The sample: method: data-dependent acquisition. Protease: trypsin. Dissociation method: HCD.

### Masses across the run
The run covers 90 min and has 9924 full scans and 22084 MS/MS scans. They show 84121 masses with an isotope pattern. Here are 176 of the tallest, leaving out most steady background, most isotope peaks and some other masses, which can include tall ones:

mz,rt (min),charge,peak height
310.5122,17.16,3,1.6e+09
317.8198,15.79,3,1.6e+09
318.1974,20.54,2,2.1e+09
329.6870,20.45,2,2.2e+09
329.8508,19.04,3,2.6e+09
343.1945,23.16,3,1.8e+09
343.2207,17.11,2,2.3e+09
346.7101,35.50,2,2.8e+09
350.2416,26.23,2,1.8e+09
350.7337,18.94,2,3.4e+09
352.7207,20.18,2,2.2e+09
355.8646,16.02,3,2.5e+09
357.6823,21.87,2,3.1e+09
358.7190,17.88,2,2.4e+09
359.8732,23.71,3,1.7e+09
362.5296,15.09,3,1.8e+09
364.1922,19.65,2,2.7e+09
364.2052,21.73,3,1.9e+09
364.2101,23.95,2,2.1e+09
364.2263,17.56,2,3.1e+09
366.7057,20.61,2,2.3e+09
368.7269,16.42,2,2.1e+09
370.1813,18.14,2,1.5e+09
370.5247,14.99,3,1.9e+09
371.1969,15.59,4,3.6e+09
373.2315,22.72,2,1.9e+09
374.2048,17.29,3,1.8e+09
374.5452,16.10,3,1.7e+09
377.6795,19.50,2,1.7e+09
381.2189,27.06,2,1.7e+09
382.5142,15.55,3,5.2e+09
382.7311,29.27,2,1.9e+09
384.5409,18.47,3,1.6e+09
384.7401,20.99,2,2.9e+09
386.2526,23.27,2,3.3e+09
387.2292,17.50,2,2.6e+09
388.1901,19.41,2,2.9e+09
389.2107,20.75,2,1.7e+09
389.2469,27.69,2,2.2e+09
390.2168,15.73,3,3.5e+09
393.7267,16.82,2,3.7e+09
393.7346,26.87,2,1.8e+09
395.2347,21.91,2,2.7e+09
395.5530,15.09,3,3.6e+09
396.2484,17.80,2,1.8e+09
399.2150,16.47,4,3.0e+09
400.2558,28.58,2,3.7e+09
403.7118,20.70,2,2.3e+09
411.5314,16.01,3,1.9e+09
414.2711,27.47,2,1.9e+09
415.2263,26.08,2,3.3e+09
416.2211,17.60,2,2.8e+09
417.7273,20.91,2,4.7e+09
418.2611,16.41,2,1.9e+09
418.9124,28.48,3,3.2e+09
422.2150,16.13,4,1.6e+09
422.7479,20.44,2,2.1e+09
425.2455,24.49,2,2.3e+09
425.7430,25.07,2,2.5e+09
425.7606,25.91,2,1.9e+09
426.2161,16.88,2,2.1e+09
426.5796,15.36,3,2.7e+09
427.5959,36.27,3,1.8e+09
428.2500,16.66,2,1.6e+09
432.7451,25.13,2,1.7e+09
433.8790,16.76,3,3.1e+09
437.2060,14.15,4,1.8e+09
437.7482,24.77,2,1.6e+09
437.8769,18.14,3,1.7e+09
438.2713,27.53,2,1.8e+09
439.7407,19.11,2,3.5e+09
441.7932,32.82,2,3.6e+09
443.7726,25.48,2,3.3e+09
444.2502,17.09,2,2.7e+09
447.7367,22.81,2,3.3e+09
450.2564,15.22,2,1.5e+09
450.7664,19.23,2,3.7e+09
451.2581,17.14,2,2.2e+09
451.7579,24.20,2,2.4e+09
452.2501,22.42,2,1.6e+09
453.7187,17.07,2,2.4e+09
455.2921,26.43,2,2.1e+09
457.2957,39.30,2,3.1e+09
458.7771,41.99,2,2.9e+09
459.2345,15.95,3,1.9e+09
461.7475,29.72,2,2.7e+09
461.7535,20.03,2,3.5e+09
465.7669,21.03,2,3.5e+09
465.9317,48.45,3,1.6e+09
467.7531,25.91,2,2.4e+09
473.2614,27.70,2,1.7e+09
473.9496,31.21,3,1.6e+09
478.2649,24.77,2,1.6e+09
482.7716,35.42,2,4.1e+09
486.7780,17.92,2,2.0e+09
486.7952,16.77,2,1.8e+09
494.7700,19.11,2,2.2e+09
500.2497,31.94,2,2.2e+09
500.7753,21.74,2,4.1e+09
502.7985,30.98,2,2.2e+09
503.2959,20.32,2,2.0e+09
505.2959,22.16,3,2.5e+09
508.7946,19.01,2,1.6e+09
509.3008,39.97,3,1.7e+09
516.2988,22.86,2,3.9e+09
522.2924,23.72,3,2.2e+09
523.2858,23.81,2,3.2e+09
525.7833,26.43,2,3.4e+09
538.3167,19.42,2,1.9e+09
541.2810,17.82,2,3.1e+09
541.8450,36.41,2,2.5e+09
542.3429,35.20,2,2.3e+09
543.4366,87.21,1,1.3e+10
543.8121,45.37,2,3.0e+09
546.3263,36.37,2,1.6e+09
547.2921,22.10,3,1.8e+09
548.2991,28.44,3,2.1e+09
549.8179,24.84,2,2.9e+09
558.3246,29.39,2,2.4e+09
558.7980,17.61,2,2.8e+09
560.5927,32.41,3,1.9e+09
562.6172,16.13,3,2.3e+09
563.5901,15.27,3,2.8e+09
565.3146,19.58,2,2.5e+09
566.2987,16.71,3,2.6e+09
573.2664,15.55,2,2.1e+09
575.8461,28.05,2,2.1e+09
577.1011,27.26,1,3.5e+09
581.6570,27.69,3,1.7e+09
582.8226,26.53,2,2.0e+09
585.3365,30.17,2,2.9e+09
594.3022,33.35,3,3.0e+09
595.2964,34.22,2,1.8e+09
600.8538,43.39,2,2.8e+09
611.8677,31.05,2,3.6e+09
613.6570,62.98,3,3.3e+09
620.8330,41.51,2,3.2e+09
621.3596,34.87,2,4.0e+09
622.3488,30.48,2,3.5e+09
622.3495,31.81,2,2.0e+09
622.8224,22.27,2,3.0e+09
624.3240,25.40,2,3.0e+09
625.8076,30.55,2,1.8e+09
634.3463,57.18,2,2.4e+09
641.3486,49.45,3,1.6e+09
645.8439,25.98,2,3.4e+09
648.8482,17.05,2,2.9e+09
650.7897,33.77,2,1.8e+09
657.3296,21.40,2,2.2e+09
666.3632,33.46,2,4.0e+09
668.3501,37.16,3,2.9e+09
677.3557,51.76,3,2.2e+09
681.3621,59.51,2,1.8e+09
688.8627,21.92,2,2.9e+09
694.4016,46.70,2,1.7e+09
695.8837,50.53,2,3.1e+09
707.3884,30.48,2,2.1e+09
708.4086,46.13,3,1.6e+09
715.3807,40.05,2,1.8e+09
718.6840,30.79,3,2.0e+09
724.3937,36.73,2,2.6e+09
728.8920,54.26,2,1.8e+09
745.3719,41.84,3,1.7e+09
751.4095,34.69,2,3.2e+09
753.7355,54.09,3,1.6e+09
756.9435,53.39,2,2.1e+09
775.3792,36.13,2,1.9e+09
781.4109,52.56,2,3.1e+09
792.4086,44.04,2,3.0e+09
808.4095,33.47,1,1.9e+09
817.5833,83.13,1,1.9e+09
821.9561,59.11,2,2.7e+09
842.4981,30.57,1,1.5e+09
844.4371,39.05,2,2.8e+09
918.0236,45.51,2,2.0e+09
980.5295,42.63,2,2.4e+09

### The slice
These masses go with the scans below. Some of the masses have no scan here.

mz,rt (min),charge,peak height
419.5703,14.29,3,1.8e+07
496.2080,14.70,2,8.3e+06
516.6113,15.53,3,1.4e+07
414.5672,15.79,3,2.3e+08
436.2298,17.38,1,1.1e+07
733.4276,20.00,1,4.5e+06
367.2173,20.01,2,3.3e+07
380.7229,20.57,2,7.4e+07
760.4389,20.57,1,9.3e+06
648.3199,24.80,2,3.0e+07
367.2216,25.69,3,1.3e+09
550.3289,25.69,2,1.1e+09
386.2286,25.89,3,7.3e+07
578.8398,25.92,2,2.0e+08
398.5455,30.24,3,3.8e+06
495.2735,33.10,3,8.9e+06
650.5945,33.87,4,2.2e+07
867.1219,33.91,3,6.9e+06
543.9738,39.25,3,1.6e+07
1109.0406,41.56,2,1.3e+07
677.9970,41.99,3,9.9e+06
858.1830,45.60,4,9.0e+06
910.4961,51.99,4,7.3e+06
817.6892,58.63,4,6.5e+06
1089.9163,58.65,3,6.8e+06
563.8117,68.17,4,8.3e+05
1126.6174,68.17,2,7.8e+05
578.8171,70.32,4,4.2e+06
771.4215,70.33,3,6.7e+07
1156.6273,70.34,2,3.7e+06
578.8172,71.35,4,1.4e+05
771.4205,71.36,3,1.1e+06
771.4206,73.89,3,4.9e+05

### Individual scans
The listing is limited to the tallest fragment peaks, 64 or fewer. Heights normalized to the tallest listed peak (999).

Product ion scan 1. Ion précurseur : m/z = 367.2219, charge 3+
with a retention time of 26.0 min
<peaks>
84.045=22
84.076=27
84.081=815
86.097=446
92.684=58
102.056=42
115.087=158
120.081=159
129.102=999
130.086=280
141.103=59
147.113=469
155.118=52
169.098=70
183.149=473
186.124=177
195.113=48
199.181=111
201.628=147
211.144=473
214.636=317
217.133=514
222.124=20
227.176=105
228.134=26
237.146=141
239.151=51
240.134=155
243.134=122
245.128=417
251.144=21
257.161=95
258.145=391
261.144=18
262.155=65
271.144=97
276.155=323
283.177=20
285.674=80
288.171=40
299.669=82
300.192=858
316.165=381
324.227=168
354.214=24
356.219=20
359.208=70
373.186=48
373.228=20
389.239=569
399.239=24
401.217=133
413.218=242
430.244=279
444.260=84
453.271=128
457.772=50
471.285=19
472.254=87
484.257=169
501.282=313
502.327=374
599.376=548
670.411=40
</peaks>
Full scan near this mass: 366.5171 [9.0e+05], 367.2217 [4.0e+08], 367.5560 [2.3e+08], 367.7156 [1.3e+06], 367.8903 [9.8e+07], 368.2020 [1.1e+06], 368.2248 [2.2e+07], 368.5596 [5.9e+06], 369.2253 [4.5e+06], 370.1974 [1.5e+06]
Fragment assignments:
  147.113 y1 +K
  276.155 y2 +E
  389.239 y3 +L
  502.327 y4 +L
  599.376 y5 +P
  300.192 y5²⁺
  670.411 y6 +A
  457.772 y8²⁺ +PF
  186.124 b2 +GK
  283.177 b3 +P
  430.244 b4 +F
  501.282 b5 +A
  251.144 b5²⁺
  299.669 b6²⁺ +P
  129.102 y1-H2O
  130.086 y1-NH3
  258.145 y2-H2O
  169.098 b2-NH3
  413.218 b4-NH3
  484.257 b5-NH3
  183.149 int. PL-CO
  199.181 int. LL-CO
  211.144 int. PL
  217.133 int. PF-CO
  227.176 int. LL
  243.134 int. LE
  245.128 int. PF
  316.165 int. PFA
  324.227 int. PLL
  356.219 int. LLE
  444.260 int. KPFA
  453.271 int. PLLE
  84.045 immonium E-H2O
  84.081 immonium K-NH3
  86.097 immonium L/I
  102.056 immonium E
  120.081 immonium F
Top hit: GKPFAPLLEK
Probability correct: 0.99
Also possible: none

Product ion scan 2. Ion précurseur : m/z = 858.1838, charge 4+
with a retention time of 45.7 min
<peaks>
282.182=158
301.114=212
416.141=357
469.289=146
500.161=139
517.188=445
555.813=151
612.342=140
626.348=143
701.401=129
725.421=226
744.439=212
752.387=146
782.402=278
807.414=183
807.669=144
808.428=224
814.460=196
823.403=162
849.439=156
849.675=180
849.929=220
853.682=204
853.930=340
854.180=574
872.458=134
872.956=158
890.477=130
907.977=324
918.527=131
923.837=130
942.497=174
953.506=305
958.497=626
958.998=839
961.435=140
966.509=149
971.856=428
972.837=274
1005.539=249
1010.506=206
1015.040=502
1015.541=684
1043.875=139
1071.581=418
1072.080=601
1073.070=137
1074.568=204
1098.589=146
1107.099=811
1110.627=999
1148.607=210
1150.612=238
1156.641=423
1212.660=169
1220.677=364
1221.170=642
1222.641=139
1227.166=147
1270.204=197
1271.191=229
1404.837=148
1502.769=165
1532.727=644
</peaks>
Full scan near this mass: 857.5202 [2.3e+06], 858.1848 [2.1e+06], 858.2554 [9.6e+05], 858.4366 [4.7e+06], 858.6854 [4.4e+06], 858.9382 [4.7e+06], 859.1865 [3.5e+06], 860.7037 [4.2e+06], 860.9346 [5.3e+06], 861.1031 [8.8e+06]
Fragment assignments:
  469.289 y3 +H[Carbamidomethyl]KK
  953.506 y7
  1010.506 y8 +G
  1502.769 y12
  808.428 y13²⁺ +I
  872.458 y14²⁺ +Q
  907.977 y15²⁺ +A
  958.497 y16²⁺ +T
  1015.040 y17²⁺ +L
  1071.581 y18²⁺ +L
  1107.099 y19²⁺ +A
  1156.641 y20²⁺ +V
  1220.677 y21²⁺ +Q
  1270.204 y22²⁺ +V
  923.837 y24³⁺ +TE
  971.856 y26³⁺ +GS
  1005.539 y27³⁺ +T
  1043.875 y28³⁺ +D
  301.114 b3 +DAN
  416.141 b4 +D
  517.188 b5 +T
  1098.589 y19-NH3²⁺
  500.161 b5-NH3
  853.682 parent-H2O⁴⁺
  853.930 parent-NH3⁴⁺
  854.180 parent-NH3⁴⁺+i
  872.956 y14²⁺+i
  958.998 y16²⁺+i
  1015.541 y17²⁺+i
  1072.080 y18²⁺+i
  1221.170 y21²⁺+i
Top hit: DANDTGSTEVQVALLTAQINHLQGHFAEH[Carbamidomethyl]KK
Probability correct: 0.35
Also possible: DANDTGSTEVQVALLTAQINHLQGHFAEHK[Carbamidomethyl]K [0.15]; DANDTGSTEVQVALLTAQINHLQGH[Carbamidomethyl]FAEHKK [0.10]; DANDTGSTEVQVALLTAQINH[Carbamidomethyl]LQGHFAEHKK [0.05]

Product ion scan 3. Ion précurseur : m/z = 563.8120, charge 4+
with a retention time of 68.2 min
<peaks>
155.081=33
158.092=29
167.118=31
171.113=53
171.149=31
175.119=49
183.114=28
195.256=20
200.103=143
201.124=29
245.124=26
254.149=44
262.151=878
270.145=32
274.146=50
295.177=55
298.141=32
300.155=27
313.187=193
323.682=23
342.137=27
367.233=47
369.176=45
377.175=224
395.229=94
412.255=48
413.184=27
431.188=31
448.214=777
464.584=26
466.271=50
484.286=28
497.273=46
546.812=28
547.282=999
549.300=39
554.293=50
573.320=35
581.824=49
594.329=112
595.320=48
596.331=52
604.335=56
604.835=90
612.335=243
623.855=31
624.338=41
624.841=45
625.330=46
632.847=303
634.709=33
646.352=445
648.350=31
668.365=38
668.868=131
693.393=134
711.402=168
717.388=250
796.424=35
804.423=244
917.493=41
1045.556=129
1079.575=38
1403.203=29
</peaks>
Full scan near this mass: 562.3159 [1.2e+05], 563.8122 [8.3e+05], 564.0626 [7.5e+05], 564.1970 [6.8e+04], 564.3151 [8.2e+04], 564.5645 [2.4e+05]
Fragment assignments:
  175.119 y1 +R
  262.151 y2 +S
  377.175 y3 +D
  448.214 y4 +A
  547.282 y5 +V
  274.146 y5²⁺
  646.352 y6 +V
  323.682 y6²⁺
  717.388 y7 +A
  804.423 y8 +S
  917.493 y9 +L
  1045.556 y11 +GA
  200.103 b2 +QA
  313.187 b3 +I
  412.255 b4 +V
  612.335 b6 +AE
  711.402 b7 +V
  1079.575 b11
  604.335 b12²⁺ +K
  632.847 b13²⁺ +G
  668.365 b14²⁺ +A
  158.092 y1-NH3
  245.124 y2-NH3
  431.188 y4-NH3
  295.177 b3-H2O
  395.229 b4-NH3
  466.271 b5-NH3
  594.329 b6-H2O
  693.393 b7-H2O
  624.338 b13-NH3²⁺
  171.113 int. VA
  183.114 int. LS-H2O
  201.124 int. LS
  298.141 int. VSE[Dehydrated]
  300.155 int. VAE
  369.176 int. SE[Dehydrated]VA
  624.841 b13-NH3²⁺+i
Top hit: QAIVAEVSE[Dehydrated]VAKGALSAVVADSR
Probability correct: 0.50
Also possible: QAIVAEVS[Dehydrated]EVAKGALSAVVADSR [0.20]

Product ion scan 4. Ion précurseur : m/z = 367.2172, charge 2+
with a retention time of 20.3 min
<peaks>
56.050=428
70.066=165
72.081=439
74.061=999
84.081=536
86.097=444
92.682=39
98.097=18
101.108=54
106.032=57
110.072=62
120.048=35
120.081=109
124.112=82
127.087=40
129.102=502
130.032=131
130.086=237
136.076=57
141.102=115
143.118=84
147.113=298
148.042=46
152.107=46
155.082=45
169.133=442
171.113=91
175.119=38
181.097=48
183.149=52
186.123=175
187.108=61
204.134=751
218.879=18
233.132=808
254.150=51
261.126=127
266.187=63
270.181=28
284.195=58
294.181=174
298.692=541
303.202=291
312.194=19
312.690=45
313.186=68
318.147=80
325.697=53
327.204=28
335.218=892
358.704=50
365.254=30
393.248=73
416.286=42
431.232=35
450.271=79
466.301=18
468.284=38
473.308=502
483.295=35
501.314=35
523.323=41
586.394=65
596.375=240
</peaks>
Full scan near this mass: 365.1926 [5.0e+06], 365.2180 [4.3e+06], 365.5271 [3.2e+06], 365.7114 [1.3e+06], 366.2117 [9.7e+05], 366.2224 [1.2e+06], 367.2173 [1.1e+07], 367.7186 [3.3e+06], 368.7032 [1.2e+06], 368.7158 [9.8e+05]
Fragment assignments:
  147.113 y1 +K
  204.134 y2 +G
  303.202 y3 +V
  416.286 y4 +L
  473.308 y5 +G
  586.394 y6 +I
  261.126 b2 +M[Oxidation]I
  318.147 b3 +G
  431.232 b4 +L
  129.102 y1-H2O
  130.086 y1-NH3
  186.123 y2-H2O
  187.108 y2-NH3
  254.150 b3-CH4SO
  466.301 b5-CH4SO
  523.323 b6-CH4SO
  120.048 a1
  233.132 a2
  335.218 parent-CH4SO²⁺
  358.704 parent-NH3²⁺
  270.181 int. GLV
  284.195 int. IGL
  327.204 int. GLVG
  72.081 immonium V
  84.081 immonium K-NH3
  86.097 immonium L/I
  101.108 immonium K
Top hit: M[Oxidation]IGLVGK
Probability correct: 0.99
Also possible: none

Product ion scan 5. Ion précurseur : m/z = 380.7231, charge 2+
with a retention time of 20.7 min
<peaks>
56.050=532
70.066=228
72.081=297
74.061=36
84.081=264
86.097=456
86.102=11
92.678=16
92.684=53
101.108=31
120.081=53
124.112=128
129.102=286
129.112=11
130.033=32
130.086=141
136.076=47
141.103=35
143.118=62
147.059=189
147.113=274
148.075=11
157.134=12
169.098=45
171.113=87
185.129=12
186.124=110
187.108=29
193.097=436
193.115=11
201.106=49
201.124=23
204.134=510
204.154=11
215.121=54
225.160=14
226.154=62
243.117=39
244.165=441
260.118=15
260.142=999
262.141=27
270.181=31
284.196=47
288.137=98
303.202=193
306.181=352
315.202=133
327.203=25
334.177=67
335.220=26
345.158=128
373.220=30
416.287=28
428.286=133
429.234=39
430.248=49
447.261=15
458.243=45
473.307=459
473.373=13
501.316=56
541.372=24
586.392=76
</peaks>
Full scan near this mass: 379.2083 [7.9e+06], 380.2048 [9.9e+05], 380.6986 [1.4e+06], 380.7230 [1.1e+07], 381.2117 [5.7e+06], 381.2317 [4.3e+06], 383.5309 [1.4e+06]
Against scan 4, the neutral mass is about 27.01 Da heavier. Shared peaks include scan 4's y1, y2, y3, y4, y5 and y6. Shifted by that mass: scan 4's b2 to 288.137, b3 to 345.158, b4 to 458.243.
Fragment assignments:
  147.113 y1 +K
  204.134 y2 +G
  303.202 y3 +V
  416.287 y4 +L
  473.307 y5 +G
  586.392 y6 +I
  288.137 b2 +[Carbamyl]-MI
  345.158 b3 +G
  458.243 b4 +L
  129.102 y1-H2O
  130.086 y1-NH3
  186.124 y2-H2O
  187.108 y2-NH3
  147.059 a1
  260.142 a2
  430.248 a4
  143.118 int. IG-CO
  171.113 int. IG
  270.181 int. GLV
  284.196 int. IGL
  327.203 int. GLVG
  72.081 immonium V
  84.081 immonium K-NH3
  86.097 immonium L/I
  101.108 immonium K
Top hit: [Carbamyl]-MIGLVGK
Probability correct: 0.90
Also possible: none

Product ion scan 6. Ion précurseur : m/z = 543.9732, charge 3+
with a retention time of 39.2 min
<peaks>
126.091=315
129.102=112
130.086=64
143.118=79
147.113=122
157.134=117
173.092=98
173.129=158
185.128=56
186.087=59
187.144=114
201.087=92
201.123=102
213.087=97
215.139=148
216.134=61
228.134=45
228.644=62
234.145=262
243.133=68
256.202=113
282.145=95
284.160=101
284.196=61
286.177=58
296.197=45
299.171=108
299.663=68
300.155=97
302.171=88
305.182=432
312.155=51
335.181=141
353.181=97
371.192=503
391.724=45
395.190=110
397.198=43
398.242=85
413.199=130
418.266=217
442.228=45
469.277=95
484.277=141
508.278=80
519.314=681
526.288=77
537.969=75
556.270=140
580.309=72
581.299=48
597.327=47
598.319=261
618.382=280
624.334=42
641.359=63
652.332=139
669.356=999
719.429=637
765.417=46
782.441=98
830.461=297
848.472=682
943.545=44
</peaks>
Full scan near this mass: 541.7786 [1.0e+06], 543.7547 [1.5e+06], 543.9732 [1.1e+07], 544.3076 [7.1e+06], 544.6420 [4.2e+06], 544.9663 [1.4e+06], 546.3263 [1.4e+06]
Fragment assignments:
  147.113 y1 +K
  234.145 y2 +S
  305.182 y3 +A
  418.266 y4 +I
  519.314 y5 +T
  618.382 y6 +V
  719.429 y7 +T
  848.472 y8 +E
  201.087 b2 +AE
  371.192 b3 +K[Acetyl]
  484.277 b4 +I
  598.319 b5 +N
  299.663 b5²⁺
  669.356 b6 +A
  335.181 b6²⁺
  782.441 b7 +L
  391.724 b7²⁺
  129.102 y1-H2O
  130.086 y1-NH3
  216.134 y2-H2O
  201.123 y4-NH3²⁺
  830.461 y8-H2O
  943.545 y9-H2O
  353.181 b3-H2O
  580.309 b5-H2O
  652.332 b6-NH3
  765.417 b7-NH3
  173.092 a2
  641.359 a6
  537.969 parent-H2O³⁺
  157.134 int. AL-CO
  185.128 int. AL
  186.087 int. NA
  187.144 int. TI-CO
  215.139 int. TI
  228.134 int. IN
  243.133 int. LE
  256.202 int. K[Acetyl]I-CO
  282.145 int. EK[Acetyl]-H2O
  284.160 int. TVT-H2O
  284.196 int. K[Acetyl]I
  286.177 int. TIA
  299.171 int. INA
  300.155 int. EK[Acetyl]
  302.171 int. TVT
  398.242 int. K[Acetyl]IN
  469.277 int. K[Acetyl]INA
  126.091 immonium K(ac)-NH3
  143.118 immonium K(ac)
Top hit: AEK[Acetyl]INALETVTIASK
Probability correct: 0.80
Also possible: [Acetyl]-AEKINALETVTIASK [0.05]

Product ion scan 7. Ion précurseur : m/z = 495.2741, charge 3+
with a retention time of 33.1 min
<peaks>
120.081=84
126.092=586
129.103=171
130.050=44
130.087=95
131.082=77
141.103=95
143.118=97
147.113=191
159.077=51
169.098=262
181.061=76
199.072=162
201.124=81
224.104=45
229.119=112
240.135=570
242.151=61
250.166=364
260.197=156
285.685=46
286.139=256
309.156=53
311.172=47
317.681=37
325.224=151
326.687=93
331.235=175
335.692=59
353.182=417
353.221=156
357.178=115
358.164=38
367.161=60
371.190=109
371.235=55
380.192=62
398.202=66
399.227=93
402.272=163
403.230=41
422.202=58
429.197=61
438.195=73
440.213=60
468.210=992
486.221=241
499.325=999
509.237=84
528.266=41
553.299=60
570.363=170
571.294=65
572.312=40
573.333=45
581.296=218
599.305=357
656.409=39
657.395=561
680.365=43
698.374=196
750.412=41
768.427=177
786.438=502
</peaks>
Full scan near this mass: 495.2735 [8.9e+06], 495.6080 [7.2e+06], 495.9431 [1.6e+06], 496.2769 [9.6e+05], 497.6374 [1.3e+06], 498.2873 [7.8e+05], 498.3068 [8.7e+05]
Fragment assignments:
  147.113 y1 +K
  260.197 y2 +L
  331.235 y3 +A
  402.272 y4 +A
  499.325 y5 +P
  250.166 y5²⁺
  570.363 y6 +A
  285.685 y6²⁺
  657.395 y7 +S
  786.438 y8 +E
  371.190 b3 +EAK[Acetyl]
  486.221 b4 +D
  599.305 b5 +L
  698.374 b6 +V
  129.103 y1-H2O
  130.087 y1-NH3
  768.427 y8-H2O
  353.182 b3-H2O
  468.210 b4-H2O
  581.296 b5-H2O
  680.365 b6-H2O
  131.082 int. SA-CO
  141.103 int. AP-CO
  159.077 int. SA
  169.098 int. AP
  201.124 int. DL-CO
  229.119 int. DL
  240.135 int. APA
  242.151 int. AK[Acetyl]
  286.139 int. K[Acetyl]D
  311.172 int. APAA
  353.221 int. PAAL
  357.178 int. AK[Acetyl]D
  399.227 int. K[Acetyl]DL
  126.092 immonium K(ac)-NH3
  143.118 immonium K(ac)
Top hit: EAK[Acetyl]DLVESAPAALK
Probability correct: 0.65
Also possible: [Acetyl]-EAKDLVESAPAALK [0.20]

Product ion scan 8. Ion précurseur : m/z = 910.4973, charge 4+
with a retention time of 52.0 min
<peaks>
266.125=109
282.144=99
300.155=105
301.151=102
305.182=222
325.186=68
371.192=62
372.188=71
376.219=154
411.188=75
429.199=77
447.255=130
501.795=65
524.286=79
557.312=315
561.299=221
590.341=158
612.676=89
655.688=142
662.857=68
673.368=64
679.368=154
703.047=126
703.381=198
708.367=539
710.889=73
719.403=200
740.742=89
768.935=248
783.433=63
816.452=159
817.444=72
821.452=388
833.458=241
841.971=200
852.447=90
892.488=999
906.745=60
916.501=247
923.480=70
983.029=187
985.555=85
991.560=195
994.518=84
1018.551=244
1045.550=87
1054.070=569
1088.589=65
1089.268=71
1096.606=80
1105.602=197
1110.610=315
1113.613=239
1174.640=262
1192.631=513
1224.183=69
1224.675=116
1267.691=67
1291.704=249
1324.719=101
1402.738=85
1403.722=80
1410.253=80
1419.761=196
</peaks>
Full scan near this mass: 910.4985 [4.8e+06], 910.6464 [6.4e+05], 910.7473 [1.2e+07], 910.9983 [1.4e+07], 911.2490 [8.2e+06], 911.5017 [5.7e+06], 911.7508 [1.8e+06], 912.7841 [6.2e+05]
Fragment assignments:
  305.182 y3 +TGK
  376.219 y4 +A
  447.255 y5 +A
  561.299 y6 +N
  708.367 y7 +F
  821.452 y8 +I
  892.488 y9 +A
  991.560 y10 +V
  1105.602 y11 +N
  1192.631 y12 +S
  1291.704 y13 +V
  1419.761 y14 +Q
  266.125 b2 +HQ
  590.341 b5 +KPV
  985.555 b9
  1113.613 b10 +Q
  557.312 b10²⁺
  1267.691 b12 +PG
  1324.719 b13 +G
  662.857 b13²⁺
  719.403 b14²⁺ +I
  768.935 b15²⁺ +V
  833.458 b16²⁺ +E
  612.676 b17³⁺ +K[Acetyl]
  983.029 b18²⁺ +E
  655.688 b18³⁺
  1018.551 b19²⁺ +A
  679.368 b19³⁺
  1054.070 b20²⁺ +A
  703.047 b20³⁺
  1110.610 b21²⁺ +I
  740.742 b21³⁺
  1174.640 b22²⁺ +Q
  783.433 b22³⁺
  1224.183 b23²⁺ +V
  816.452 b23³⁺
  916.501 b26³⁺ +SNV
  1088.589 b31³⁺
  1402.738 y14-NH3
  710.889 b14-NH3²⁺
  1045.550 b20-NH3²⁺
  282.144 int. EK[Acetyl]-H2O
  300.155 int. EK[Acetyl]
  301.151 int. VSN
  325.186 int. PGGI
  371.192 int. K[Acetyl]EA
  372.188 int. SNVA
  411.188 int. EK[Acetyl]E-H2O
  429.199 int. EK[Acetyl]E
  524.286 int. PALNQ
  703.381 b20³⁺+i
  1224.675 b23²⁺+i
Top hit: HQKPVPALNQPGGIVEK[Acetyl]EAAIQVSNVAIFNAATGK
Probability correct: 0.90
Also possible: none

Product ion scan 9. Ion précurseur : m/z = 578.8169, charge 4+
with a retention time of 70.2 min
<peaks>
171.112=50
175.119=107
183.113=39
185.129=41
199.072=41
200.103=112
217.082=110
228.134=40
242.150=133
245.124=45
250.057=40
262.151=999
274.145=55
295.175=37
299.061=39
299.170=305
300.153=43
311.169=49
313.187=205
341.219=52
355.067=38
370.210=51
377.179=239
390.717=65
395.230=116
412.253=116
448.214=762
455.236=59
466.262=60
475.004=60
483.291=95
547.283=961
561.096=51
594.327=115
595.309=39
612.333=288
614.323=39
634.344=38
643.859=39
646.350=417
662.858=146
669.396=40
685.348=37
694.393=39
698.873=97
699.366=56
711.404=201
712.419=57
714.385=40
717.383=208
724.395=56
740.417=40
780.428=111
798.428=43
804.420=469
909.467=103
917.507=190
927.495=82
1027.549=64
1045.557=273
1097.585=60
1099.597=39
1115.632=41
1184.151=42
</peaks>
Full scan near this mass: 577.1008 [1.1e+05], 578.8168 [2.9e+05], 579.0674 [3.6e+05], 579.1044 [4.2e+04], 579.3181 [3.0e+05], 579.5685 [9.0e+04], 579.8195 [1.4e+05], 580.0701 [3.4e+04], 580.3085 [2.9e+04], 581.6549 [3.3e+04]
Fragment assignments:
  175.119 y1 +R
  262.151 y2 +S
  377.179 y3 +D
  448.214 y4 +A
  547.283 y5 +V
  274.145 y5²⁺
  646.350 y6 +V
  717.383 y7 +A
  804.420 y8 +S
  917.507 y9 +L
  1045.557 y11 +GA
  643.859 y13²⁺ +AK[Acetyl]
  200.103 b2 +QA
  313.187 b3 +I
  412.253 b4 +V
  483.291 b5 +A
  612.333 b6 +E
  711.404 b7 +V
  798.428 b8 +S
  1097.585 b11 +EVA
  634.344 b12²⁺ +K[Acetyl]
  662.858 b13²⁺ +G
  245.124 y2-NH3
  1027.549 y11-H2O
  295.175 b3-H2O
  395.230 b4-NH3
  466.262 b5-NH3
  594.327 b6-H2O
  595.309 b6-NH3
  780.428 b8-H2O
  909.467 b9-H2O
  171.112 int. VA
  185.129 int. AI
  199.072 int. SE-H2O
  217.082 int. SE
  228.134 int. K[Acetyl]G
  242.150 int. AK[Acetyl]
  299.170 int. AK[Acetyl]G
  300.153 int. VAE
  341.219 int. VAK[Acetyl]
  370.210 int. AK[Acetyl]GA
Top hit: QAIVAEVSEVAK[Acetyl]GALSAVVADSR
Probability correct: 0.90
Also possible: none

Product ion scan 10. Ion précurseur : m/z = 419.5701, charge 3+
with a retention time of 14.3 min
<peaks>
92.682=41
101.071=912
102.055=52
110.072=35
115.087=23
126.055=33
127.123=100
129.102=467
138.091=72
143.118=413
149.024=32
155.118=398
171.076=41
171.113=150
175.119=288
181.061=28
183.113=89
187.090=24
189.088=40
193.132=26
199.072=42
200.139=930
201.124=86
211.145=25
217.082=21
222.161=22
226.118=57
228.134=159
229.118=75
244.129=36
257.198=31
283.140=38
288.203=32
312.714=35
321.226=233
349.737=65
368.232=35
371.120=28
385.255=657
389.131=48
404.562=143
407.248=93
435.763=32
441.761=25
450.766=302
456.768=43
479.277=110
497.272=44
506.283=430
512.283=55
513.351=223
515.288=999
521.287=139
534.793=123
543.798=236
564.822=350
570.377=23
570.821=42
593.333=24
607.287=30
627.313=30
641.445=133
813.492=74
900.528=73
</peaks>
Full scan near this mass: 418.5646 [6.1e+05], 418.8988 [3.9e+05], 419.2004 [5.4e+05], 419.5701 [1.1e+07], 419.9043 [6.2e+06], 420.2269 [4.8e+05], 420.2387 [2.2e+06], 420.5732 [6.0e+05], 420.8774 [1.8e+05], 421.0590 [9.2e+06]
Fragment assignments:
  175.119 y1 +R
  288.203 y2 +L
  385.255 y3 +P
  193.132 y3²⁺
  513.351 y4 +K
  641.445 y5 +K
  321.226 y5²⁺
  813.492 y7 +GD
  407.248 y7²⁺
  900.528 y8 +S
  450.766 y8²⁺
  515.288 y9²⁺ +E
  564.822 y10²⁺ +V
  228.134 b2 +[Carbamidomethyl]-AV
  368.232 y3-NH3
  312.714 y5-NH3²⁺
  441.761 y8-H2O²⁺
  506.283 y9-H2O²⁺
  101.071 a1
  200.139 a2
  189.088 int. ES-CO
  199.072 int. ES-H2O
  201.124 int. VE-CO
  211.145 int. PL
  217.082 int. ES
  229.118 int. VE
  244.129 int. DK
  257.198 int. KK
  389.131 int. ESGD
  102.055 immonium E
Top hit: [Carbamidomethyl]-AVESGDKKPLR
Probability correct: 0.65
Also possible: AVE[Carbamidomethyl]SGDKKPLR [0.10]

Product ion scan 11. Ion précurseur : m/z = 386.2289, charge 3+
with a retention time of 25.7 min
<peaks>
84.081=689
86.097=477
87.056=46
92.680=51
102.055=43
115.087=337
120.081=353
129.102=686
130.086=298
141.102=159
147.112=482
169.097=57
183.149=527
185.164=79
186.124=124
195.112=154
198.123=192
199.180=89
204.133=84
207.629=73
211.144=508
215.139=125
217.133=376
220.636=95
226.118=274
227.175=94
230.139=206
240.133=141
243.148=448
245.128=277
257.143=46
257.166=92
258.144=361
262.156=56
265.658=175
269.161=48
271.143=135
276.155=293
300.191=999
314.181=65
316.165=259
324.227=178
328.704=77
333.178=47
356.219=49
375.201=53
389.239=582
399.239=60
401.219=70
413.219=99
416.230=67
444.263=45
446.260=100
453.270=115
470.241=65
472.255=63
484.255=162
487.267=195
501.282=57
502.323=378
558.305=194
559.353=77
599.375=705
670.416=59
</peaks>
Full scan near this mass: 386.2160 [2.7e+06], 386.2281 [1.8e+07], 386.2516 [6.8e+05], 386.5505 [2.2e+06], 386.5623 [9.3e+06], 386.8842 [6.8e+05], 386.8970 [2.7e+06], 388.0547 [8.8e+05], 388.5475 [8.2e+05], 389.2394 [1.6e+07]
Fragment assignments:
  147.112 y1 +K
  276.155 y2 +E
  389.239 y3 +L
  502.323 y4 +L
  599.375 y5 +P
  300.191 y5²⁺
  670.416 y6 +A
  243.148 b2 +[Carbamidomethyl]-GK
  487.267 b4 +PF
  558.305 b5 +A
  129.102 y1-H2O
  130.086 y1-NH3
  258.144 y2-H2O
  226.118 b2-NH3
  470.241 b4-NH3
  271.143 b5-NH3²⁺
  87.056 a1
  141.102 int. AP-CO
  169.097 int. AP
  183.149 int. PL-CO
  199.180 int. LL-CO
  211.144 int. PL
  217.133 int. PF-CO
  227.175 int. LL
  245.128 int. PF
  316.165 int. PFA
  324.227 int. PLL
  356.219 int. LLE
  413.219 int. PFAP
  444.263 int. KPFA
  453.270 int. PLLE
  84.081 immonium K-NH3
  86.097 immonium L/I
  102.055 immonium E
  120.081 immonium F
Top hit: [Carbamidomethyl]-GKPFAPLLEK
Probability correct: 0.45
Also possible: GK[Carbamidomethyl]PFAPLLEK [0.20]

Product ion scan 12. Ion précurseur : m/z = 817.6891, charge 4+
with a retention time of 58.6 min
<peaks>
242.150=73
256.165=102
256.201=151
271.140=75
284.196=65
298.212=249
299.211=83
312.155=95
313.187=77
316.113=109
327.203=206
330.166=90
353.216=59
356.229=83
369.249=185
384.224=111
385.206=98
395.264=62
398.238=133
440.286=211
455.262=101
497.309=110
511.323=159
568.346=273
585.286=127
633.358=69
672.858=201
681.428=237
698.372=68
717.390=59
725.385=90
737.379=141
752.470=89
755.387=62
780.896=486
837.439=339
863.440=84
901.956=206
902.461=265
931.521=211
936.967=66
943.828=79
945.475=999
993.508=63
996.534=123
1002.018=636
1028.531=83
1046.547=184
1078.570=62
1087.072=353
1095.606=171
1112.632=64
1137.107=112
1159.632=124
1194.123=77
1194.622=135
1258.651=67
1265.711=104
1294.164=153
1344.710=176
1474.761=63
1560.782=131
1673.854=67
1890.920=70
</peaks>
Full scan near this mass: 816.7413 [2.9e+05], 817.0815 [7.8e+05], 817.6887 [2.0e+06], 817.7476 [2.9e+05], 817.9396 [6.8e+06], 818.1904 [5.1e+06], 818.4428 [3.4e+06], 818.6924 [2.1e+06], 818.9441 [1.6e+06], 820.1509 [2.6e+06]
Fragment assignments:
  717.390 y6
  931.521 y8 +TL
  1046.547 y9 +D
  1159.632 y10 +I
  1344.710 y12 +GQ
  672.858 y12²⁺
  737.379 y13²⁺ +E
  1560.782 y14 +S
  780.896 y14²⁺
  837.439 y15²⁺ +L
  901.956 y16²⁺ +E
  945.475 y17²⁺ +S
  1002.018 y18²⁺ +I
  1087.072 y19²⁺ +K[Acetyl]
  1194.123 y21²⁺ +DV
  1258.651 y22²⁺ +E
  1294.164 y23²⁺ +A
  1028.531 y29³⁺
  298.212 b3 +AIL
  369.249 b4 +A
  440.286 b5 +A
  511.323 b6 +A
  568.346 b7 +G
  681.428 b8 +I
  752.470 b9 +A
  996.534 b11 +ED
  1095.606 b12 +V
  1265.711 b13 +K[Acetyl]
  633.358 b13²⁺
  936.967 y17-NH3²⁺
  993.508 y18-NH3²⁺
  242.150 int. QI
  256.165 int. LAA
  256.201 int. K[Acetyl]I-CO
  271.140 int. AAAG
  284.196 int. K[Acetyl]I
  312.155 int. ISE-H2O
  313.187 int. AAGI
  316.113 int. AED
  327.203 int. LAAA
  330.166 int. ISE
  385.206 int. DVK[Acetyl]
  902.461 y16²⁺+i
  1194.622 y21²⁺+i
Top hit: AILAAAGIAEDVK[Acetyl]ISELSEGQIDTLRDEVAK
Probability correct: 0.90
Also possible: none

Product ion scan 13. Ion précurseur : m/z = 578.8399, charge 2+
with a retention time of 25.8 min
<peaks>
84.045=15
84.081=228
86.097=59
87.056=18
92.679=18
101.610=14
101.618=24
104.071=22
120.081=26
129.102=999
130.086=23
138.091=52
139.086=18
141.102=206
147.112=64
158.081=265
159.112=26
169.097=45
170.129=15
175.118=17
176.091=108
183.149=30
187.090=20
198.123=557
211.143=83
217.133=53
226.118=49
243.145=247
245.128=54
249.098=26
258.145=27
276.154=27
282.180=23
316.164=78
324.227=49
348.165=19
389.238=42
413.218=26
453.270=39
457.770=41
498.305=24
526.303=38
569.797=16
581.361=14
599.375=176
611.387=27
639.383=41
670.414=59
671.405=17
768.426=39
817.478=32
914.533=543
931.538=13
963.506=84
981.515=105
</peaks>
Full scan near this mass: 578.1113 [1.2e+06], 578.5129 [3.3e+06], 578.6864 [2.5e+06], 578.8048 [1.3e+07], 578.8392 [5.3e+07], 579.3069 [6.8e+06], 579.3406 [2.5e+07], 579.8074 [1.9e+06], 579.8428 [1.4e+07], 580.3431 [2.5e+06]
Fragment assignments:
  147.112 y1 +K
  276.154 y2 +E
  389.238 y3 +L
  599.375 y5 +PL
  670.414 y6 +A
  817.478 y7 +F
  914.533 y8 +P
  457.770 y8²⁺
  243.145 b2 +[Carbamidomethyl]-GK
  129.102 y1-H2O
  130.086 y1-NH3
  258.145 y2-H2O
  581.361 y5-H2O
  226.118 b2-NH3
  87.056 a1
  282.180 int. APL
  316.164 int. PFA
  324.227 int. PLL
  413.218 int. PFAP
  453.270 int. PLLE
  526.303 int. PFAPL
  639.383 int. PFAPLL
  84.045 immonium E-H2O
  84.081 immonium K-NH3
  86.097 immonium L/I
  120.081 immonium F
Top hit: [Carbamidomethyl]-GKPFAPLLEK
Probability correct: 0.45
Also possible: GK[Carbamidomethyl]PFAPLLEK [0.25]

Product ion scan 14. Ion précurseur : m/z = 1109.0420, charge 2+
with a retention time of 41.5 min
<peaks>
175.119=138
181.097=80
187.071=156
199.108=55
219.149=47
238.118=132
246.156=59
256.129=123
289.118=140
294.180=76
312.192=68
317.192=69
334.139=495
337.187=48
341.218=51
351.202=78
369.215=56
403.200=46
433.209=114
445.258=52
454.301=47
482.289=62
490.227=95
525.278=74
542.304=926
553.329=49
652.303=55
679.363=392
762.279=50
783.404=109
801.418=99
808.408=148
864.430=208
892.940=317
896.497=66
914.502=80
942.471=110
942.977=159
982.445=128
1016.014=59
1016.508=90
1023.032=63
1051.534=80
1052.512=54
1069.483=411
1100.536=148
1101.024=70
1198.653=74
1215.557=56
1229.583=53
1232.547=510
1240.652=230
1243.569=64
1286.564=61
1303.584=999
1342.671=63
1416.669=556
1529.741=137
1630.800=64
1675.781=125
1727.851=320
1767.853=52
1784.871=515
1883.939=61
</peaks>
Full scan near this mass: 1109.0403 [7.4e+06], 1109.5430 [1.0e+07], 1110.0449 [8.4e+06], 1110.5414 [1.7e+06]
Fragment assignments: none
Top hit: no confident match

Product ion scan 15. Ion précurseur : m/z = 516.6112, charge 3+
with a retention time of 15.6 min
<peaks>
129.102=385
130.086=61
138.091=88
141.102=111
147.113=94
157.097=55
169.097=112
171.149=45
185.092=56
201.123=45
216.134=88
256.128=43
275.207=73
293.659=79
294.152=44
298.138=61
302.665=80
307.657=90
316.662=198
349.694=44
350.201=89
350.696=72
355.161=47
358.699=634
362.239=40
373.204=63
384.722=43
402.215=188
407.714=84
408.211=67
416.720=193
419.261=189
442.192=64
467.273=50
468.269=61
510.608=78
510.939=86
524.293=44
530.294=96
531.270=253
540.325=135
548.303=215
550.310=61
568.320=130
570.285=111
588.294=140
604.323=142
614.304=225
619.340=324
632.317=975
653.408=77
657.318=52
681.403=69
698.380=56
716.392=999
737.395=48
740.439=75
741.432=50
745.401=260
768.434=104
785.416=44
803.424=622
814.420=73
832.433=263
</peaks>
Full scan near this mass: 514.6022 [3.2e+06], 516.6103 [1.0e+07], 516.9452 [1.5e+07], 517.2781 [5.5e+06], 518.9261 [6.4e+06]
Fragment assignments:
  147.113 y1 +K
  275.207 y2 +K
  362.239 y3 +S
  419.261 y4 +G
  548.303 y5 +E
  619.340 y6 +A
  716.392 y7 +P
  358.699 y7²⁺
  803.424 y8 +S
  402.215 y8²⁺
  531.270 b4
  632.317 b5 +T
  316.662 b5²⁺
  745.401 b6 +L
  373.204 b6²⁺
  832.433 b7 +S
  416.720 b7²⁺
  129.102 y1-H2O
  130.086 y1-NH3
  530.294 y5-H2O
  698.380 y7-H2O
  349.694 y7-H2O²⁺
  785.416 y8-H2O
  467.273 b4-CH4SO
  568.320 b5-CH4SO
  614.304 b5-H2O
  307.657 b5-H2O²⁺
  681.403 b6-CH4SO
  768.434 b7-CH4SO
  814.420 b7-H2O
  407.714 b7-H2O²⁺
  408.211 b7-NH3²⁺
  604.323 a5
  510.608 parent-H2O³⁺
  510.939 parent-NH3³⁺
  141.102 int. PA-CO
  157.097 int. SP-CO
  169.097 int. PA
  185.092 int. SP
  201.123 int. LS
  216.134 int. SK
  256.128 int. SPA
  298.138 int. PAE
  355.161 int. PAEG
  442.192 int. PAEGS
  570.285 int. PAEGSK
Top hit: M[Oxidation]RLNTLSPAEGSKK
Probability correct: 0.99
Also possible: none

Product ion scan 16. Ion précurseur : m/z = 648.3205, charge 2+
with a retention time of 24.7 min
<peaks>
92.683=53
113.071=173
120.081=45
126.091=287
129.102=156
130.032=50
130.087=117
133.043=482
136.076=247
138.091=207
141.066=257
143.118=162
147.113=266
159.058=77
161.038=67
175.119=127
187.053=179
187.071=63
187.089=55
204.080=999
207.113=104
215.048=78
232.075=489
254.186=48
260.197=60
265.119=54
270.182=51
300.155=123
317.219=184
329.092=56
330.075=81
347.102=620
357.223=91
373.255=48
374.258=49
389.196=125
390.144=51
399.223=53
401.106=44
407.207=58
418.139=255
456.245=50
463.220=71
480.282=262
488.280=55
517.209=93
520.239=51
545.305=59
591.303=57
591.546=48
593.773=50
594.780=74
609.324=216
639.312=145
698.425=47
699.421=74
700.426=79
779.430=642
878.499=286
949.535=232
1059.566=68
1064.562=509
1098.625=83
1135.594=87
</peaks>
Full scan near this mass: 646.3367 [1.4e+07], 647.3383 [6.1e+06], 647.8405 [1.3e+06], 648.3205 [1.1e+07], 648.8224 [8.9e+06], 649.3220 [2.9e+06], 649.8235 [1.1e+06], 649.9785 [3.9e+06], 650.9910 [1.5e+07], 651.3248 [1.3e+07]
Fragment assignments:
  147.113 y1 +K
  260.197 y2 +I
  317.219 y3 +G
  480.282 y4 +Y
  609.324 y5 +E
  779.430 y6 +K[Acetyl]
  878.499 y7 +V
  949.535 y8 +A
  1064.562 y9 +D
  1135.594 y10 +A
  232.075 b2 +C[Carbamidomethyl]A
  347.102 b3 +D
  418.139 b4 +A
  517.209 b5 +V
  129.102 y1-H2O
  130.087 y1-NH3
  329.092 b3-H2O
  133.043 a1
  204.080 a2
  390.144 a4
  639.312 parent-H2O²⁺
  187.071 int. AD
  270.182 int. VK[Acetyl]
  300.155 int. K[Acetyl]E
  399.223 int. VK[Acetyl]E
  456.245 int. DAVK[Acetyl]
  463.220 int. K[Acetyl]EY
  520.239 int. K[Acetyl]EYG
  126.091 immonium K(ac)-NH3
  136.076 immonium Y
  143.118 immonium K(ac)
Top hit: C[Carbamidomethyl]ADAVK[Acetyl]EYGIK
Probability correct: 0.90
Also possible: none

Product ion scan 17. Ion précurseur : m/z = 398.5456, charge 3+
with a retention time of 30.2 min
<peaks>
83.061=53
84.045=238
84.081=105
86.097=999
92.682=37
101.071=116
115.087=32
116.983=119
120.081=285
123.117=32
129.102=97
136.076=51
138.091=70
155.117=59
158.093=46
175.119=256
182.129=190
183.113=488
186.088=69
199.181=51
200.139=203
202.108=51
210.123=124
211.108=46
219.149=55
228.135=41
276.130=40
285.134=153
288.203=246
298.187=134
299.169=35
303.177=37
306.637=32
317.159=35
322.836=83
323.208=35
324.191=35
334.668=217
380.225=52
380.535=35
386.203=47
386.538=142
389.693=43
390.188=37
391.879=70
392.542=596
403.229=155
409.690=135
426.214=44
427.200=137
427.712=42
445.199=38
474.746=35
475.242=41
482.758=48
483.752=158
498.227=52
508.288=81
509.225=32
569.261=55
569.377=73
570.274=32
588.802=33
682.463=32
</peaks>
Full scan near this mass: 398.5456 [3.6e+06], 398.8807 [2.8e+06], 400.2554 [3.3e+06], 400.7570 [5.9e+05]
Fragment assignments:
  175.119 y1 +R
  288.203 y2 +L
  498.227 y4 +AD[Cation:Al]
  569.261 y5 +A
  285.134 y5²⁺
  334.668 y6²⁺ +V
  483.752 y9²⁺ +IGQ
  322.836 y9³⁺
  228.135 b2 +QV
  158.093 y1-NH3
  276.130 y5-H2O²⁺
  389.693 y7-H2O²⁺
  390.188 y7-NH3²⁺
  474.746 y9-H2O²⁺
  475.242 y9-NH3²⁺
  210.123 b2-H2O
  211.108 b2-NH3
  323.208 b3-H2O
  324.191 b3-NH3
  380.225 b4-H2O
  508.288 b5-H2O
  101.071 a1
  200.139 a2
  392.542 parent-H2O³⁺
  186.088 int. GQ
  299.169 int. IGQ
  84.045 immonium Q-NH3
  86.097 immonium L/I
Top hit: QVIGQVAADLR, carrying an aluminium ion in place of three protons (+23.958 Da) at an undetermined site
Probability correct: 0.90
Also possible: none

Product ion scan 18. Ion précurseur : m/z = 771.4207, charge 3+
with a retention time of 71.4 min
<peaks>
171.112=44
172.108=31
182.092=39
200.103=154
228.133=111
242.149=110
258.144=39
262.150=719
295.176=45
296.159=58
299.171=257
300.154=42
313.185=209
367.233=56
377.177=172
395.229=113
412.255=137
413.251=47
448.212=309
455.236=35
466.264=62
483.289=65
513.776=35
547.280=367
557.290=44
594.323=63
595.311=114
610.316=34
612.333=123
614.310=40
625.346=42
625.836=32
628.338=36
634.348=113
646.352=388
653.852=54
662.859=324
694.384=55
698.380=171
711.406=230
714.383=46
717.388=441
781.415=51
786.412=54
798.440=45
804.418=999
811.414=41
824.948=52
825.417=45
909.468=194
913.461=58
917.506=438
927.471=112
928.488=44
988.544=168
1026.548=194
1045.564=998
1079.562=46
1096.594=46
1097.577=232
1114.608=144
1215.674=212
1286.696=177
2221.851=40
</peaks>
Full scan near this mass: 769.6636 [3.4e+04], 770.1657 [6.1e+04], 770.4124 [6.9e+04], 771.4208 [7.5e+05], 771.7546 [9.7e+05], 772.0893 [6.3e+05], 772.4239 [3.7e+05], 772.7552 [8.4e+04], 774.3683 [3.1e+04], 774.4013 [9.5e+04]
Same neutral mass as scan 9, in a different charge state. Shared peaks include scan 9's y3, y4, y5, y6, y7, y8, y9 and y11.
Fragment assignments:
  262.150 y2 +SR
  377.177 y3 +D
  448.212 y4 +A
  547.280 y5 +V
  646.352 y6 +V
  717.388 y7 +A
  804.418 y8 +S
  917.506 y9 +L
  988.544 y10 +A
  1045.564 y11 +G
  1215.674 y12 +K[Acetyl]
  1286.696 y13 +A
  200.103 b2 +QA
  313.185 b3 +I
  412.255 b4 +V
  483.289 b5 +A
  612.333 b6 +E
  711.406 b7 +V
  798.440 b8 +S
  927.471 b9 +E
  1026.548 b10 +V
  1097.577 b11 +A
  634.348 b12²⁺ +K[Acetyl]
  662.859 b13²⁺ +G
  698.380 b14²⁺ +A
  628.338 y6-H2O
  786.412 y8-H2O
  182.092 b2-H2O
  295.176 b3-H2O
  296.159 b3-NH3
  395.229 b4-NH3
  466.264 b5-NH3
  594.323 b6-H2O
  595.311 b6-NH3
  694.384 b7-NH3
  781.415 b8-NH3
  909.468 b9-H2O
  1079.562 b11-H2O
  625.346 b12-H2O²⁺
  625.836 b12-NH3²⁺
  653.852 b13-H2O²⁺
  824.948 b17-H2O²⁺
  172.108 a2
  171.112 int. VA
  228.133 int. K[Acetyl]G
  242.149 int. AK[Acetyl]
  258.144 int. SAV
  299.171 int. AK[Acetyl]G
  300.154 int. VAE
Top hit: QAIVAEVSEVAK[Acetyl]GALSAVVADSR
Probability correct: 0.90
Also possible: none

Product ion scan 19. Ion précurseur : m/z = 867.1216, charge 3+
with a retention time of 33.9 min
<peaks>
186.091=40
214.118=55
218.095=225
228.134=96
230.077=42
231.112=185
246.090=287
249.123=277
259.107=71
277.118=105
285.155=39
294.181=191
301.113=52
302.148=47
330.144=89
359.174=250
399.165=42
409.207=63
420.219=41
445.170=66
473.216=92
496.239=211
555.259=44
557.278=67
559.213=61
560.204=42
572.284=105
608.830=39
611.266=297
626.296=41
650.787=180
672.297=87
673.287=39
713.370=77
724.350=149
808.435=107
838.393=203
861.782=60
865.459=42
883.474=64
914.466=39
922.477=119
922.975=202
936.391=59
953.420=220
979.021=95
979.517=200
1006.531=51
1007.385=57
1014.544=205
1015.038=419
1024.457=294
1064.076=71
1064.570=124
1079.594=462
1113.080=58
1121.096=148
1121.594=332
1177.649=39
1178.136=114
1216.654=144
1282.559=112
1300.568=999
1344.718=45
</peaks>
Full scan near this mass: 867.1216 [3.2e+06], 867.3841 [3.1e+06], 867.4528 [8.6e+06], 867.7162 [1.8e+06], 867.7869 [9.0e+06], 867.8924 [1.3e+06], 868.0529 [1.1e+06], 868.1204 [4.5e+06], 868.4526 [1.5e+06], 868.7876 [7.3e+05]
Fragment assignments:
  420.219 y4
  557.278 y5 +H
  713.370 y7 +GV
  883.474 y8 +K[Acetyl]
  1079.594 y10 +PV
  1216.654 y11 +H
  608.830 y11²⁺
  1344.718 y12 +Q
  808.435 y15²⁺ +GTL
  865.459 y16²⁺ +N
  922.477 y17²⁺ +N
  979.021 y18²⁺ +L
  1014.544 y19²⁺ +A
  1064.076 y20²⁺ +V
  1121.096 y21²⁺ +N
  246.090 b2 +NM
  359.174 b3 +I
  473.216 b4 +N
  572.284 b5 +V
  302.148 y3-NH3
  555.259 b5-NH3
  626.296 b6-NH3
  218.095 a2
  285.155 int. NVA
  922.975 y17²⁺+i
  979.517 y18²⁺+i
  1015.038 y19²⁺+i
  1064.570 y20²⁺+i
  1121.594 y21²⁺+i
Top hit: NMINVALNNGTLQHPVK[Acetyl]GVHTGSR
Probability correct: 0.90
Also possible: none

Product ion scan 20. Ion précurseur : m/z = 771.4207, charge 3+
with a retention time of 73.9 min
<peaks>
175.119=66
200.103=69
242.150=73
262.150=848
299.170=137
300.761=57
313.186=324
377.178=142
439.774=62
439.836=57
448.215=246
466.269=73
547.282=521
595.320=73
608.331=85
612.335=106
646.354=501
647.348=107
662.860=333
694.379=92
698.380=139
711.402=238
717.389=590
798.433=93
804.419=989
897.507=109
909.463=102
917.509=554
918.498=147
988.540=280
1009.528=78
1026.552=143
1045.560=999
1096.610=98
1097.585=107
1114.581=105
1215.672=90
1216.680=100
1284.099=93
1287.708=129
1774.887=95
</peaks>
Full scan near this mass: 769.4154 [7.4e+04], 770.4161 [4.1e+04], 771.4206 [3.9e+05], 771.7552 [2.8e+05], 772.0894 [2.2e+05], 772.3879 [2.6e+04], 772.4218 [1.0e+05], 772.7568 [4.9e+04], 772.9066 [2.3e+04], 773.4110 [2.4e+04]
Fragment assignments: none
Top hit: none found

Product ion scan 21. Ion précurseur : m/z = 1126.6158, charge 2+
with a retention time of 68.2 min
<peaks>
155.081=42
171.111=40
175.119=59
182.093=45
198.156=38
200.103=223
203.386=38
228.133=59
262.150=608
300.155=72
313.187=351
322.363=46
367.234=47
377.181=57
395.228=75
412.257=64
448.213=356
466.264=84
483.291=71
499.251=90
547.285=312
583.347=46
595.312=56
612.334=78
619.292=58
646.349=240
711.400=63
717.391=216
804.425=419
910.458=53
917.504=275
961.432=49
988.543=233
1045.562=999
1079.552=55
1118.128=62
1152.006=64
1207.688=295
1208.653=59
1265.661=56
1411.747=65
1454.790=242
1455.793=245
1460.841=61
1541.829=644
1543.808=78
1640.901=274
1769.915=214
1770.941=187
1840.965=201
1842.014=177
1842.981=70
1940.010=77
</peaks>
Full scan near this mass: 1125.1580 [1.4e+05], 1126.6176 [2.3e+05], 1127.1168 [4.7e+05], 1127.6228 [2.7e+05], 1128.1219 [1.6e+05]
Fragment assignments:
  175.119 y1 +R
  262.150 y2 +S
  377.181 y3 +D
  448.213 y4 +A
  547.285 y5 +V
  646.349 y6 +V
  717.391 y7 +A
  804.425 y8 +S
  917.504 y9 +L
  988.543 y10 +A
  1045.562 y11 +G
  1454.790 y15
  1541.829 y16 +S
  1640.901 y17 +V
  1769.915 y18 +E
  1840.965 y19 +A
  1940.010 y20 +V
  200.103 b2 +QA
  313.187 b3 +I
  412.257 b4 +V
  483.291 b5 +A
  612.334 b6 +E
  711.400 b7 +V
  1079.552 b11
  1207.688 b12 +K
  182.093 b2-H2O
  395.228 b4-NH3
  466.264 b5-NH3
  595.312 b6-NH3
  171.111 int. VA
  300.155 int. VAE
  1455.793 y15+i
Top hit: QAIVAEVSE[Dehydrated]VAKGALSAVVADSR
Probability correct: 0.35
Also possible: none

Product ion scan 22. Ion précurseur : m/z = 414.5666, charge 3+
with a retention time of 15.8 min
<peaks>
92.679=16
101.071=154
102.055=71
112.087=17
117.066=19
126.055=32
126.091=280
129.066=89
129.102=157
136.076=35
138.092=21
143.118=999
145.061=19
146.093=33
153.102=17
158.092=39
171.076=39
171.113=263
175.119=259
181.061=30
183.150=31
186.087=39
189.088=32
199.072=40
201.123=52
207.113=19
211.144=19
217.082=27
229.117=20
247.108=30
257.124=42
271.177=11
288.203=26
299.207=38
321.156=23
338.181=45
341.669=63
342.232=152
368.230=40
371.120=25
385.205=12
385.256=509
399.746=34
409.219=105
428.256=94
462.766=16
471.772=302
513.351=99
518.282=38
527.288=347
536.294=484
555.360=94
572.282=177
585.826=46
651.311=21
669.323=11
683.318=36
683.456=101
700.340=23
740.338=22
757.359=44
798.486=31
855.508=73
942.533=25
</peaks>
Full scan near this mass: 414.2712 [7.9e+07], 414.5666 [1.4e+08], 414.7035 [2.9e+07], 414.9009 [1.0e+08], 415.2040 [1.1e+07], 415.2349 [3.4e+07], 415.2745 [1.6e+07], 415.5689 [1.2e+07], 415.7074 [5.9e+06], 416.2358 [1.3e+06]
Fragment assignments:
  175.119 y1 +R
  288.203 y2 +L
  385.256 y3 +P
  555.360 y4 +K[Acetyl]
  683.456 y5 +K
  342.232 y5²⁺
  798.486 y6 +D
  399.746 y6²⁺
  855.508 y7 +G
  428.256 y7²⁺
  942.533 y8 +S
  471.772 y8²⁺
  536.294 y9²⁺ +E
  585.826 y10²⁺ +V
  171.113 b2 +AV
  158.092 y1-NH3
  271.177 y2-NH3
  368.230 y3-NH3
  462.766 y8-H2O²⁺
  527.288 y9-H2O²⁺
  153.102 b2-H2O
  669.323 b7-H2O
  143.118 a2
  117.066 int. SG-CO
  145.061 int. SG
  183.150 int. PL-CO
  189.088 int. ES-CO
  199.072 int. ES-H2O
  201.123 int. VE-CO
  211.144 int. PL
  217.082 int. ES
  229.117 int. VE
  299.207 int. KK[Acetyl]
  102.055 immonium E
  112.087 immonium R-NH3
  126.091 immonium K(ac)-NH3
Top hit: AVESGDKK[Acetyl]PLR
Probability correct: 0.45
Also possible: AVESGDK[Acetyl]KPLR [0.45]

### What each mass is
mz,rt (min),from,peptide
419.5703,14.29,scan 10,[Carbamidomethyl]-AVESGDKKPLR (uncertain)
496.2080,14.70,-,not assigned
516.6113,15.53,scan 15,M[Oxidation]RLNTLSPAEGSKK
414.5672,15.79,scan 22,AVESGDKK[Acetyl]PLR (site uncertain)
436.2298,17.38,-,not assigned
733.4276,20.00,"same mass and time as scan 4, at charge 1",M[Oxidation]IGLVGK
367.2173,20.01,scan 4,M[Oxidation]IGLVGK
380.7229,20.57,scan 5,[Carbamyl]-MIGLVGK
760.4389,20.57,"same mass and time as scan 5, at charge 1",[Carbamyl]-MIGLVGK
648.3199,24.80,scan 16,C[Carbamidomethyl]ADAVK[Acetyl]EYGIK
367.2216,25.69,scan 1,GKPFAPLLEK
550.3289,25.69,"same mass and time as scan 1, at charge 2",GKPFAPLLEK
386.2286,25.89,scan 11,[Carbamidomethyl]-GKPFAPLLEK (only a guess)
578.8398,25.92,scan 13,[Carbamidomethyl]-GKPFAPLLEK (only a guess)
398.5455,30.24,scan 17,QVIGQVAADLR + an aluminium ion in place of three protons (+23.958 Da) (site open)
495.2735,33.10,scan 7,EAK[Acetyl]DLVESAPAALK (site uncertain)
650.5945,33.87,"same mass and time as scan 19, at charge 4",NMINVALNNGTLQHPVK[Acetyl]GVHTGSR
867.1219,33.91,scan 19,NMINVALNNGTLQHPVK[Acetyl]GVHTGSR
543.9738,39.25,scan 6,AEK[Acetyl]INALETVTIASK (site uncertain)
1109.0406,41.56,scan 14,not assigned
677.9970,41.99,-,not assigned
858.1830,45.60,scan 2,DANDTGSTEVQVALLTAQINHLQGHFAEH[Carbamidomethyl]KK (only a guess)
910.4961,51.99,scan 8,HQKPVPALNQPGGIVEK[Acetyl]EAAIQVSNVAIFNAATGK
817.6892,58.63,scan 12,AILAAAGIAEDVK[Acetyl]ISELSEGQIDTLRDEVAK
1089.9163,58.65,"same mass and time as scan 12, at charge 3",AILAAAGIAEDVK[Acetyl]ISELSEGQIDTLRDEVAK
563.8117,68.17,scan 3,QAIVAEVSE[Dehydrated]VAKGALSAVVADSR (only a guess)
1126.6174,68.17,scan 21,QAIVAEVSE[Dehydrated]VAKGALSAVVADSR (only a guess)
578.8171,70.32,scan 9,QAIVAEVSEVAK[Acetyl]GALSAVVADSR
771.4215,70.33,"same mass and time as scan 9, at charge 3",QAIVAEVSEVAK[Acetyl]GALSAVVADSR
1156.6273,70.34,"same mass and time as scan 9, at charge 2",QAIVAEVSEVAK[Acetyl]GALSAVVADSR
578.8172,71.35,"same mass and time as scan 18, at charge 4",QAIVAEVSEVAK[Acetyl]GALSAVVADSR
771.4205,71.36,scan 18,QAIVAEVSEVAK[Acetyl]GALSAVVADSR
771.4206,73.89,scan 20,not assigned